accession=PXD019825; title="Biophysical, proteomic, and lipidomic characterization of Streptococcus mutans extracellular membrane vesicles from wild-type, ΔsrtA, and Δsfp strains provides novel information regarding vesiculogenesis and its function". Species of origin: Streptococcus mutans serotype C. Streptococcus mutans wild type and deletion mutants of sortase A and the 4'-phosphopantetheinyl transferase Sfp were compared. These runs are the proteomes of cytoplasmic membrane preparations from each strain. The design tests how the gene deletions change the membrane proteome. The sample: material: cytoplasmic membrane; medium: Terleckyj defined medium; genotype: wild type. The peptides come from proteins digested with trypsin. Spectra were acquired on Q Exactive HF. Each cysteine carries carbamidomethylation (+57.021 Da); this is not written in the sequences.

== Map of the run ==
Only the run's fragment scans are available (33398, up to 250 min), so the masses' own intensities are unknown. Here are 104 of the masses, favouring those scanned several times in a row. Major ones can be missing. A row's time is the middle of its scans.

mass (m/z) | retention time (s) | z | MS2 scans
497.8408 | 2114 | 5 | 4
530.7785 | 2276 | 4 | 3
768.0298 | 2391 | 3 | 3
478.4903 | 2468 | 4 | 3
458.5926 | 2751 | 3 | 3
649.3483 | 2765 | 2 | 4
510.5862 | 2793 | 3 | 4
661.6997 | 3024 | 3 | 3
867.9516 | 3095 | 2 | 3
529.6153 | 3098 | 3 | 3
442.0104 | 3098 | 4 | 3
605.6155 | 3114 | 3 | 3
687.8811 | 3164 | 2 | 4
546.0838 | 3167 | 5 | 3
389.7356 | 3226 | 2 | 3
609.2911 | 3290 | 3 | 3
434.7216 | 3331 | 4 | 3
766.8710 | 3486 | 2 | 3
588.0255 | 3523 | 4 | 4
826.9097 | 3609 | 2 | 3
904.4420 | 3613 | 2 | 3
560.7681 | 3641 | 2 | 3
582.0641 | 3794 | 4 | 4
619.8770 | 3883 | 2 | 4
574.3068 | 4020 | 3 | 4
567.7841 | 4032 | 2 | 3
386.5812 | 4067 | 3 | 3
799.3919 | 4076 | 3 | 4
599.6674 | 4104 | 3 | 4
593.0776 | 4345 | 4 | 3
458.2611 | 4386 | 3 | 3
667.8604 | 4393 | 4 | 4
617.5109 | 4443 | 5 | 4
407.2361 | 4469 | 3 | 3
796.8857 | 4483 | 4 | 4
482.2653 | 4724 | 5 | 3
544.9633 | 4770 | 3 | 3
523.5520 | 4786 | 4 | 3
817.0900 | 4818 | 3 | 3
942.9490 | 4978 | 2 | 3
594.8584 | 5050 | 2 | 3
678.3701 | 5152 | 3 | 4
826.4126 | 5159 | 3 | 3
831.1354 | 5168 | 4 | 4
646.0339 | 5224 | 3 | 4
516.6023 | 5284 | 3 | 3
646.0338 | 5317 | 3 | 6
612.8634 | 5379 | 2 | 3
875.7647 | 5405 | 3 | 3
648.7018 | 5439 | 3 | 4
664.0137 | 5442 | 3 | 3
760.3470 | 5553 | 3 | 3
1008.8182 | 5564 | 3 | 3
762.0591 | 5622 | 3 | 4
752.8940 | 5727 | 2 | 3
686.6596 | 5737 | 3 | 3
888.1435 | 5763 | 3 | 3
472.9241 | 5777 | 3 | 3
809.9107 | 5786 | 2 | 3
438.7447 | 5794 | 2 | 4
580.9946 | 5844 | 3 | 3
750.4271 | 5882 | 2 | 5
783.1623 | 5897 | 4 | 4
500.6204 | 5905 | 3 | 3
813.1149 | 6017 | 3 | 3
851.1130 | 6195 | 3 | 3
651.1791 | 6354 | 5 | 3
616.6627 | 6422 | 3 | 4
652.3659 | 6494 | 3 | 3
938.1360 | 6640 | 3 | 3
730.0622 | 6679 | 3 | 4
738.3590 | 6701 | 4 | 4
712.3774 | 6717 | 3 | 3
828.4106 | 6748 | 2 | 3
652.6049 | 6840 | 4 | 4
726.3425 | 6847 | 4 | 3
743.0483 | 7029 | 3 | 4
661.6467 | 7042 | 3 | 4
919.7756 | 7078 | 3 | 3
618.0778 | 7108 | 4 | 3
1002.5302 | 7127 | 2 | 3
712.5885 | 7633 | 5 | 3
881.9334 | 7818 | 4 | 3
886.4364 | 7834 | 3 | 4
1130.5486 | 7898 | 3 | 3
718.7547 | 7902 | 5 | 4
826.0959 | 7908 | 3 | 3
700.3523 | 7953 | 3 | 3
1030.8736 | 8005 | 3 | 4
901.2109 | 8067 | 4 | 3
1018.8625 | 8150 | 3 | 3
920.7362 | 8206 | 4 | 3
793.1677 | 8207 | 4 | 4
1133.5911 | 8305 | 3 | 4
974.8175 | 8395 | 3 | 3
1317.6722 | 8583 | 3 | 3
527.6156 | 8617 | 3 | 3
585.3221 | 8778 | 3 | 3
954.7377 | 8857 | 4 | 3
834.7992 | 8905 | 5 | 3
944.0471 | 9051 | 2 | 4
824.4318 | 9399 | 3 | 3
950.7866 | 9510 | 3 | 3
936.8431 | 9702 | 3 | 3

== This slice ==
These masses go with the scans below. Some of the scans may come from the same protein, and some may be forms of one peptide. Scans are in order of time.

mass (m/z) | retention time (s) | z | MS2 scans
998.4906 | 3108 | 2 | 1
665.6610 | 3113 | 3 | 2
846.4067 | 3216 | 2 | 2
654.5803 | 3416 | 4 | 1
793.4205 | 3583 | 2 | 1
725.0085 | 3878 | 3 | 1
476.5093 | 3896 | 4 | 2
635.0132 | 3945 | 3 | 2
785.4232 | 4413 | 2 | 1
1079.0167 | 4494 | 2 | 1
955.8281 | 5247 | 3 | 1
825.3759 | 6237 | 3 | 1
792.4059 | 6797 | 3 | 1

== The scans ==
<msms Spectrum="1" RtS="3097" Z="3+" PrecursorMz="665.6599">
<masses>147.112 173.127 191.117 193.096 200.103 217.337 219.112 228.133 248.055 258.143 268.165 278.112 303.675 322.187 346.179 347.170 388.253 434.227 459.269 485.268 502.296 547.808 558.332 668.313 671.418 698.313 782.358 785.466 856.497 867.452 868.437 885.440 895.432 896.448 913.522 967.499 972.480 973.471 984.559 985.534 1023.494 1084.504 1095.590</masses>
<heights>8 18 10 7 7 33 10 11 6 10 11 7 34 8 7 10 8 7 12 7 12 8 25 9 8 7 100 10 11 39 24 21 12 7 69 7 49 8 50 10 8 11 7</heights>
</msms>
Matched peaks: 147.11 -> y1, 388.25 -> y3, 502.30 -> y4, 885.44 -> y7, 972.48 -> y8, 668.31 -> b5, 782.36 -> b6, 895.43 -> b7, 1023.49 -> b8, 258.14 -> y2-NH3, 485.27 -> y4-NH3
Sequence: FRNYSNLQSGYYNLQK 0.99
Source protein: Endolytic murein transglycosylase (mltG, Q8DSP6)
Probable co-eluting peptide: FAQAGANIVLNGR (2+, m/z 665.86): 219.11 -> b2, 346.18 -> y3, 347.17 -> b3, 558.33 -> y5, 671.42 -> y6, 856.50 -> y8, 913.52 -> y9, 984.56 -> y10

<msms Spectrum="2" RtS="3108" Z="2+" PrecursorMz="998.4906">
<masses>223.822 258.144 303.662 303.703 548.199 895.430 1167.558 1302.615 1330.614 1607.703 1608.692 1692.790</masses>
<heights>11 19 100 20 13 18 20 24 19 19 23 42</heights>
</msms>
Matched peaks: 895.43 -> b7, 1167.56 -> b10, 1330.61 -> b11, 1607.70 -> b13, 258.14 -> y2-NH3, 1302.62 -> a11
Sequence: FRNYSNLQSGYYNLQK selected as M+1 0.85
Source protein: Endolytic murein transglycosylase (mltG, Q8DSP6)

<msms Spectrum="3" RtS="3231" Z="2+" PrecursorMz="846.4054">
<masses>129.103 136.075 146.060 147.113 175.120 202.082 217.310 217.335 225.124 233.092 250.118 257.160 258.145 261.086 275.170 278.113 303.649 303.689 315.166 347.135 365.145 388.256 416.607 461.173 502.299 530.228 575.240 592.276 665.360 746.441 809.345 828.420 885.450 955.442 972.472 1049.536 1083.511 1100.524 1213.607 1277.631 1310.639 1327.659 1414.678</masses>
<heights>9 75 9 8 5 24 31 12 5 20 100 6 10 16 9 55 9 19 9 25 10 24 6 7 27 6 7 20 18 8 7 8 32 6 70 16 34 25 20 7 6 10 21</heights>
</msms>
Compared with scan 1, the neutral mass is about 303.16 Da lighter. Recurring here: that scan's y1, y3, y4, y7 and y8. Moved by the same mass: scan 1's b5 to 365.15 (b3 here), b7 to 592.28 (b5 here).
Matched peaks: 147.11 -> y1, 275.17 -> y2, 388.26 -> y3, 502.30 -> y4, 665.36 -> y5, 828.42 -> y6, 885.45 -> y7, 972.47 -> y8, 1100.52 -> y9, 1213.61 -> y10, 1327.66 -> y11, 1414.68 -> y12, 278.11 -> b2, 365.15 -> b3, 592.28 -> b5, 129.10 -> y1-H2O, 257.16 -> y2-H2O, 258.15 -> y2-NH3, 955.44 -> y8-NH3, 1083.51 -> y9-NH3, 1310.64 -> y11-NH3, 261.09 -> b2-NH3, 347.14 -> b3-H2O, 461.17 -> b4-H2O, 575.24 -> b5-NH3, 250.12 -> a2, 202.08 -> internal-SN, 315.17 -> internal-SNL, 136.08 -> immonium Y
Sequence: NYSNLQSGYYNLQK 0.99
Source protein: Endolytic murein transglycosylase (mltG, Q8DSP6)

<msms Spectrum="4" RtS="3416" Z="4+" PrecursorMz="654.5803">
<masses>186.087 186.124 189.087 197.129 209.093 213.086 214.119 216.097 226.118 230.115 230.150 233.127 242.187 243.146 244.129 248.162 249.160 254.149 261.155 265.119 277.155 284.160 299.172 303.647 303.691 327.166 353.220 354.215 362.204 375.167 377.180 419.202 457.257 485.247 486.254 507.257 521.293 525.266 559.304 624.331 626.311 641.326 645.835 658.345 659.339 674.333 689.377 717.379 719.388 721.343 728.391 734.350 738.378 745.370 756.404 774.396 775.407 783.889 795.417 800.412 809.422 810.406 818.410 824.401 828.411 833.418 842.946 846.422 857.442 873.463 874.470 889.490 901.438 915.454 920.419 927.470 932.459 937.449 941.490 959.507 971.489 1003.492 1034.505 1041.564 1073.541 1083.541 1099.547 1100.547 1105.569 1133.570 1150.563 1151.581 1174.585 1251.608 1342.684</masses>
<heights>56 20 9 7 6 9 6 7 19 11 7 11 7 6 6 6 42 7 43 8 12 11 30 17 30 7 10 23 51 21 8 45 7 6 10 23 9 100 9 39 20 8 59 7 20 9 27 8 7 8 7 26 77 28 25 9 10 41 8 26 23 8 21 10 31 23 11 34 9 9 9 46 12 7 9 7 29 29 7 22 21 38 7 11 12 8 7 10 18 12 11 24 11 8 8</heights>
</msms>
Matched peaks: 261.16 -> y2, 362.20 -> y3, 525.27 -> y4, 624.33 -> y5, 738.38 -> y6, 901.44 -> y7, 971.49 -> y17++, 189.09 -> b2, 559.30 -> b5, 674.33 -> b6, 745.37 -> b7, 846.42 -> b8, 959.51 -> b9, 1073.54 -> b10, 1174.59 -> b11, 809.42 -> b15++, 243.15 -> y2-H2O, 244.13 -> y2-NH3, 507.26 -> y4-H2O, 721.34 -> y6-NH3, 927.47 -> y16-NH3++, 284.16 -> b3-H2O, 828.41 -> b8-H2O, 941.49 -> b9-H2O, 800.41 -> b15-H2O++, 717.38 -> a7, 375.17 -> internal-PYN, 377.18 -> internal-YNV, 486.25 -> internal-LKED
Sequence: TSLKEDATINTKIDSPYNVYTNK 0.90
Source protein: Endolytic murein transglycosylase (mltG, Q8DSP6)
Probable co-eluting peptide: ANLVVSETFANEGPTMKR (3+, m/z 655.34): 186.09 -> b2, 299.17 -> b3, 689.38 -> y6, 932.46 -> y8, 1003.49 -> y9, 1150.56 -> y10, 1251.61 -> y11

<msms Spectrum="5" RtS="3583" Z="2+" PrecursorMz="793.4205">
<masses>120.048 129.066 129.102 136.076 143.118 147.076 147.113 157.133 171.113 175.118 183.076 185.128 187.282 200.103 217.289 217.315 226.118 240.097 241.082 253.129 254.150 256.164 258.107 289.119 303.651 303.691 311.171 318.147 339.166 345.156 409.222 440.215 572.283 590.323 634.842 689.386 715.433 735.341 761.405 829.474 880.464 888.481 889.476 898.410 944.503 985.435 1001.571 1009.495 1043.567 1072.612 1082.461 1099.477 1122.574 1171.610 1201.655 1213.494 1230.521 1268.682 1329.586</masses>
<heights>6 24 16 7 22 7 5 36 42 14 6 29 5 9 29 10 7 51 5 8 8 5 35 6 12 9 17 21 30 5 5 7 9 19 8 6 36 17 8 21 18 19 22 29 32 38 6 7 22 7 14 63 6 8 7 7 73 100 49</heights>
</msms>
Matched peaks: 147.11 -> y1, 715.43 -> y7, 829.47 -> y8, 944.50 -> y9, 1043.57 -> y10, 1268.68 -> y13, 634.84 -> y13++, 171.11 -> b2, 318.15 -> b3, 129.10 -> y1-H2O, 254.15 -> b3-CH4SO, 143.12 -> a2, 226.12 -> internal-PGA, 440.22 -> internal-PGAVD
Sequence: GLM[Oxidation]PGAVDNPSLSAIK 0.90
Source protein: Endolytic murein transglycosylase (mltG, Q8DSP6)
Probable co-eluting peptide: EQVMNSYYYAYR (2+, m/z 793.85): 175.12 -> y1, 258.11 -> b2, 572.28 -> y4, 735.34 -> y5, 898.41 -> y6, 985.44 -> y7, 1099.48 -> y8, 1230.52 -> y9, 1329.59 -> y10

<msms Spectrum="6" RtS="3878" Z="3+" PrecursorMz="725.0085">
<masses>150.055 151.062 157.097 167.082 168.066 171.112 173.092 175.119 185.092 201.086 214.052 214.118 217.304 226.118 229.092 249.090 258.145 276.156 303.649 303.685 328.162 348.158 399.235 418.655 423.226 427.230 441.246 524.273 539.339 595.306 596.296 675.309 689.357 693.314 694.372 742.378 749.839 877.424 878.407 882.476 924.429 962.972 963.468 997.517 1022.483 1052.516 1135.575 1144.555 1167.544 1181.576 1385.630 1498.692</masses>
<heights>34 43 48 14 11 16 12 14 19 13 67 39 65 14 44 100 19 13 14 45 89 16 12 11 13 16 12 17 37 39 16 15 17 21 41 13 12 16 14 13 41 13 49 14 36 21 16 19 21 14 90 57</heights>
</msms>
Matched peaks: 276.16 -> y2, 423.23 -> y3, 524.27 -> y4, 595.31 -> y5, 694.37 -> y6, 924.43 -> y8, 1052.52 -> y9, 1167.54 -> y10, 1385.63 -> y12, 693.31 -> y12++, 1498.69 -> y13, 962.97 -> y17++, 249.09 -> b2, 348.16 -> b3, 675.31 -> b6, 258.15 -> y2-H2O, 185.09 -> b2-CH4SO, 328.16 -> internal-VNN, 427.23 -> internal-VNNV, 441.25 -> internal-NNVI
Sequence: TM[Oxidation]VNNVISMDKDDVATFEK 0.99
Source protein: PTS system mannose-specific EIIAB component (IGS65_009095, A0AAX1K2V9)

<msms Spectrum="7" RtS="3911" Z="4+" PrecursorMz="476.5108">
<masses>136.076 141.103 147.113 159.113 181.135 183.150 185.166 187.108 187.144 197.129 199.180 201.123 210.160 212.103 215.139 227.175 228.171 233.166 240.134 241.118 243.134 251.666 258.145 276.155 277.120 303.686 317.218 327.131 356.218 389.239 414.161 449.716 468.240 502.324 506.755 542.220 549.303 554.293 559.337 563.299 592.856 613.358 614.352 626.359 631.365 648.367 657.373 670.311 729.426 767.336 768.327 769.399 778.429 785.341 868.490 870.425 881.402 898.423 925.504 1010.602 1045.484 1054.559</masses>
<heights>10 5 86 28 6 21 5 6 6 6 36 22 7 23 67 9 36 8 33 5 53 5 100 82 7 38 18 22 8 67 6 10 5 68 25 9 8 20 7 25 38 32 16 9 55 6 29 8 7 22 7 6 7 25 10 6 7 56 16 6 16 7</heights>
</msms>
Matched peaks: 147.11 -> y1, 276.16 -> y2, 389.24 -> y3, 502.32 -> y4, 251.67 -> y4++, 631.37 -> y5, 778.43 -> y6, 228.17 -> b2, 554.29 -> b5, 506.76 -> b9++, 563.30 -> b10++, 258.15 -> y2-H2O, 613.36 -> y5-H2O, 210.16 -> b2-H2O, 197.13 -> internal-VP, 199.18 -> internal-LI-CO, 212.10 -> internal-PN, 215.14 -> internal-EL-CO, 227.18 -> internal-LI, 243.13 -> internal-EL, 277.12 -> internal-FE, 327.13 -> internal-PND, 356.22 -> internal-ELI, 414.16 -> internal-PNDS, 542.22 -> internal-PNDSQ, 670.31 -> internal-PNDSQK
Sequence: KVPNDSQKDLFELIEK 0.99
Source protein: PTS system mannose-specific EIIAB component (IGS65_009095, A0AAX1K2V9)

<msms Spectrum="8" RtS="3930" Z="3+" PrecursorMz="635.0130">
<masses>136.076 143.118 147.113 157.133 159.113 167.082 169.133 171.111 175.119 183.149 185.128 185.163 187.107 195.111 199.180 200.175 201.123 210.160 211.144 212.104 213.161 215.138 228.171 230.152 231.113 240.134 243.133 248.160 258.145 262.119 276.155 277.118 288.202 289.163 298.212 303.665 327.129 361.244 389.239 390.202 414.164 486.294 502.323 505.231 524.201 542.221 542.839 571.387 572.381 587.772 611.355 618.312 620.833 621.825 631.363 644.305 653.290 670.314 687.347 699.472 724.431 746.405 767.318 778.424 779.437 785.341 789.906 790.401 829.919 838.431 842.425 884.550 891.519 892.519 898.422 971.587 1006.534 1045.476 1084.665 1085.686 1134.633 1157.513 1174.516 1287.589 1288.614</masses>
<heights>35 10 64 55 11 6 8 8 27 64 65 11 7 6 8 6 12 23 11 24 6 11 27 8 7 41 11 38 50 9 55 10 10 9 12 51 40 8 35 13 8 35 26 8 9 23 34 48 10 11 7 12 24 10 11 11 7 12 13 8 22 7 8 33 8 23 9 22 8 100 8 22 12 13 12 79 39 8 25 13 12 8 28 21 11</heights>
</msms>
The same neutral mass as scan 7, at another charge and at about the same time. The peaks in common include scan 7's b2, y1, y2, y3, y4 and y5.
Matched peaks: 147.11 -> y1, 276.16 -> y2, 389.24 -> y3, 502.32 -> y4, 631.36 -> y5, 891.52 -> y7, 1006.53 -> y8, 1134.63 -> y9, 789.91 -> y13++, 838.43 -> y14++, 228.17 -> b2, 258.15 -> y2-H2O, 829.92 -> y14-NH3++, 210.16 -> b2-H2O, 211.14 -> b2-NH3, 200.18 -> a2, 327.13 -> internal-PND, 390.20 -> internal-LFE, 414.16 -> internal-PNDS, 505.23 -> internal-DLFE, 542.22 -> internal-PNDSQ, 670.31 -> internal-PNDSQK, 892.52 -> y7 iso1
Sequence: KVPNDSQKDLFELIEK 0.99
Source protein: PTS system mannose-specific EIIAB component (IGS65_009095, A0AAX1K2V9)

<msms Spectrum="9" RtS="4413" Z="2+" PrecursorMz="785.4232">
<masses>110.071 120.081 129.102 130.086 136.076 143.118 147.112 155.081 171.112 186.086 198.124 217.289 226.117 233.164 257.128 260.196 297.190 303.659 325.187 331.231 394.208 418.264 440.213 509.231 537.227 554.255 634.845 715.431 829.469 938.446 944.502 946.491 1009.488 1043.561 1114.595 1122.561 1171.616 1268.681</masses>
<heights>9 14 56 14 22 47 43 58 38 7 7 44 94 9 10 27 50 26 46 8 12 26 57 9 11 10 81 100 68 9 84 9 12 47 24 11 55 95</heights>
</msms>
Relative to scan 5, this peptide measures about 15.99 Da lighter. Shared peaks include that scan's b2, y1, y7, y8, y9, y10, y13 and y13++.
Matched peaks: 147.11 -> y1, 260.20 -> y2, 331.23 -> y3, 418.26 -> y4, 715.43 -> y7, 829.47 -> y8, 944.50 -> y9, 1043.56 -> y10, 1114.60 -> y11, 1171.62 -> y12, 1268.68 -> y13, 634.85 -> y13++, 171.11 -> b2, 129.10 -> y1-H2O, 130.09 -> y1-NH3, 143.12 -> a2, 155.08 -> internal-PG, 226.12 -> internal-PGA, 325.19 -> internal-PGAV, 440.21 -> internal-PGAVD, 554.26 -> internal-PGAVDN
Sequence: GLMPGAVDNPSLSAIK 0.90
Source protein: Endolytic murein transglycosylase (mltG, Q8DSP6)

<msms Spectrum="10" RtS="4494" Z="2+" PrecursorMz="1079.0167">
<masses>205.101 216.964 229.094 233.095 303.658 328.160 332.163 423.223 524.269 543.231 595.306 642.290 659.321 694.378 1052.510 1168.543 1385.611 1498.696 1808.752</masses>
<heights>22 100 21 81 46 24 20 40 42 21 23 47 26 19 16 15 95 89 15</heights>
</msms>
Against scan 6, this peptide measures about 15.98 Da lighter. Shared peaks include scan 6's y3, y4, y5, y6, y9, y12 and y13. Shifted by that mass: scan 6's b6 to 659.32.
Matched peaks: 423.22 -> y3, 524.27 -> y4, 595.31 -> y5, 694.38 -> y6, 1052.51 -> y9, 1385.61 -> y12, 1498.70 -> y13, 233.10 -> b2, 332.16 -> b3, 659.32 -> b6, 543.23 -> b5-NH3, 642.29 -> b6-NH3, 205.10 -> a2, 229.09 -> internal-NN, 328.16 -> internal-VNN
Sequence: TMVNNVISMDKDDVATFEK 0.99
Source protein: PTS system mannose-specific EIIAB component (IGS65_009095, A0AAX1K2V9)

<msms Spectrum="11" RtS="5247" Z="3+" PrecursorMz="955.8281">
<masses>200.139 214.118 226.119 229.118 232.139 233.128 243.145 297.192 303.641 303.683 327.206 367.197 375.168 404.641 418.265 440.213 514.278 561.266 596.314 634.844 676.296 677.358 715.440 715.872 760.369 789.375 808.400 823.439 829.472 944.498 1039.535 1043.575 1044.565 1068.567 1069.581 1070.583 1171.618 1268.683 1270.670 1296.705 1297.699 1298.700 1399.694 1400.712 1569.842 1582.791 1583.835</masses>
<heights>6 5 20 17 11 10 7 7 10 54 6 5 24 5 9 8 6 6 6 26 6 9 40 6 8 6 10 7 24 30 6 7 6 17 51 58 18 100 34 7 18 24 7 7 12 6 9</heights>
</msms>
Matched peaks: 418.27 -> y4, 715.44 -> y7, 829.47 -> y8, 944.50 -> y9, 1043.58 -> y10, 1171.62 -> y12, 1268.68 -> y13, 634.84 -> y13++, 1569.84 -> y16, 229.12 -> b2, 789.38 -> b7, 226.12 -> internal-PGA, 375.17 -> internal-PYN, 440.21 -> internal-PGAVD
Sequence: IDSPYNVYTNKGLMPGAVDNPSLSAIK selected as M+1 0.85
Source protein: Endolytic murein transglycosylase (mltG, Q8DSP6)

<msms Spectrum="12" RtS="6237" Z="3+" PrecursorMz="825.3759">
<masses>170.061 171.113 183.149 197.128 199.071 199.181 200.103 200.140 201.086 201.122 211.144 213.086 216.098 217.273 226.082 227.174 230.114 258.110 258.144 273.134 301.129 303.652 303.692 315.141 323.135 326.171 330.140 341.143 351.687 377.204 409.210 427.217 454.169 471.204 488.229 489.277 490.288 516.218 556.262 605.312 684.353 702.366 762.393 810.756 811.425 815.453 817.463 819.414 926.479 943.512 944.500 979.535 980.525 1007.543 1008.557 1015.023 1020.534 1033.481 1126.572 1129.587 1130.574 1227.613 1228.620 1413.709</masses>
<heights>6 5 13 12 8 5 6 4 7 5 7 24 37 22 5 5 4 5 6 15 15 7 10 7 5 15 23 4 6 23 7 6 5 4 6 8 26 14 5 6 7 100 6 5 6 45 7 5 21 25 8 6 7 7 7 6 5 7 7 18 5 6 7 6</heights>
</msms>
Matched peaks: 377.20 -> y3, 490.29 -> y4, 605.31 -> y5, 702.37 -> y6, 351.69 -> y6++, 815.45 -> y7, 943.51 -> y8, 1129.59 -> y9, 216.10 -> b2, 330.14 -> b3, 516.22 -> b4, 258.14 -> y2-H2O, 684.35 -> y6-H2O, 926.48 -> y8-NH3, 199.07 -> b2-NH3, 183.15 -> internal-LP-CO, 201.09 -> internal-EA, 211.14 -> internal-LP, 213.09 -> internal-PD, 258.11 -> internal-GEA, 273.13 -> internal-NW-CO, 301.13 -> internal-NW, 326.17 -> internal-LPD, 427.22 -> internal-PDLT, 556.26 -> internal-PDLTE
Sequence: TNNWVDDGEAENWQLPDLTEK 0.99
Source protein: Endolytic murein transglycosylase (mltG, Q8DSP6)

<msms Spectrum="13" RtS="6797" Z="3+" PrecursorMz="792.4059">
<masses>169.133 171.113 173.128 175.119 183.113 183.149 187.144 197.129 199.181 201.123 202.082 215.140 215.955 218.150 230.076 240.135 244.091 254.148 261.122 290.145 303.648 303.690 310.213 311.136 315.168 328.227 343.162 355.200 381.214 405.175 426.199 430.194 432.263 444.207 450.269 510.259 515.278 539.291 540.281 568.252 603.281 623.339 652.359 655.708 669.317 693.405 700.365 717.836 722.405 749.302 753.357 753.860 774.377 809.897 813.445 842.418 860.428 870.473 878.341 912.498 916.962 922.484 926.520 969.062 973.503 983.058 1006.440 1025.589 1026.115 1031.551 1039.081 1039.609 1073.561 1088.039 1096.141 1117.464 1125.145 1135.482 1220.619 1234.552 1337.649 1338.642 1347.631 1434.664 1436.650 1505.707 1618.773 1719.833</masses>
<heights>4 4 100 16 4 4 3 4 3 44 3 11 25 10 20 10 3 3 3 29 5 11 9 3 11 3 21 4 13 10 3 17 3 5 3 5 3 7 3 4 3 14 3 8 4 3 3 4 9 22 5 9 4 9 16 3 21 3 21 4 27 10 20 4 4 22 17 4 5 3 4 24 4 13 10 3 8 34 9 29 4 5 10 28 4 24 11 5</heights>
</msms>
Matched peaks: 175.12 -> y1, 290.15 -> y2, 405.18 -> y3, 749.30 -> y7, 878.34 -> y8, 1006.44 -> y9, 1135.48 -> y10, 568.25 -> y10++, 1234.55 -> y11, 1347.63 -> y12, 1434.66 -> y13, 717.84 -> y13++, 1505.71 -> y14, 753.36 -> y14++, 1618.77 -> y15, 809.90 -> y15++, 1719.83 -> y16, 860.43 -> y16++, 916.96 -> y17++, 973.50 -> y18++, 1088.04 -> y20++, 201.12 -> b2, 315.17 -> b3, 430.19 -> b4, 1117.46 -> y10-H2O, 183.11 -> b2-H2O, 173.13 -> a2, 187.14 -> internal-LT-CO, 197.13 -> internal-LT-H2O, 202.08 -> internal-ND-CO, 215.14 -> internal-LT, 230.08 -> internal-ND, 343.16 -> internal-NDI, 444.21 -> internal-EKEG
Sequence: TVNDILTLASLVEKEGATDDDR 0.99
Source protein: Endolytic murein transglycosylase (mltG, Q8DSP6)

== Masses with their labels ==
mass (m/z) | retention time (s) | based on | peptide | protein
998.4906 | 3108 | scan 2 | FRNYSNLQSGYYNLQK selected as M+1 | mltG
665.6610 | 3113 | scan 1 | FRNYSNLQSGYYNLQK | mltG
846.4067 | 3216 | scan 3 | NYSNLQSGYYNLQK | mltG
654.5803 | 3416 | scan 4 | TSLKEDATINTKIDSPYNVYTNK | mltG
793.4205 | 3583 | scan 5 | GLM[Oxidation]PGAVDNPSLSAIK | mltG
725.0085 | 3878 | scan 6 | TM[Oxidation]VNNVISMDKDDVATFEK | PTS system mannose-specific EIIAB component (A0AAX1K2V9)
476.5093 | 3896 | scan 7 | KVPNDSQKDLFELIEK | PTS system mannose-specific EIIAB component (A0AAX1K2V9)
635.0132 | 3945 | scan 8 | KVPNDSQKDLFELIEK | PTS system mannose-specific EIIAB component (A0AAX1K2V9)
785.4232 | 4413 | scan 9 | GLMPGAVDNPSLSAIK | mltG
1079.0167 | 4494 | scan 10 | TMVNNVISMDKDDVATFEK | PTS system mannose-specific EIIAB component (A0AAX1K2V9)
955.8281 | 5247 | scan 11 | IDSPYNVYTNKGLMPGAVDNPSLSAIK selected as M+1 | mltG
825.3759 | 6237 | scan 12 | TNNWVDDGEAENWQLPDLTEK | mltG
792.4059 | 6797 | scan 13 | TVNDILTLASLVEKEGATDDDR | mltG

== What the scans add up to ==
- Scans 1, 2, 3, 4, 5, 9, 11, 12 and 13: 7 peptides of Endolytic murein transglycosylase (mltG, Q8DSP6). These scans cover residues 137-157, 316-331, 472-493 and 527-565 of its 614 residues.
- Scans 6, 7, 8 and 10: 2 peptides of PTS system mannose-specific EIIAB component (IGS65_009095, A0AAX1K2V9). These scans cover residues 281-299 and 311-326 of its 330 residues.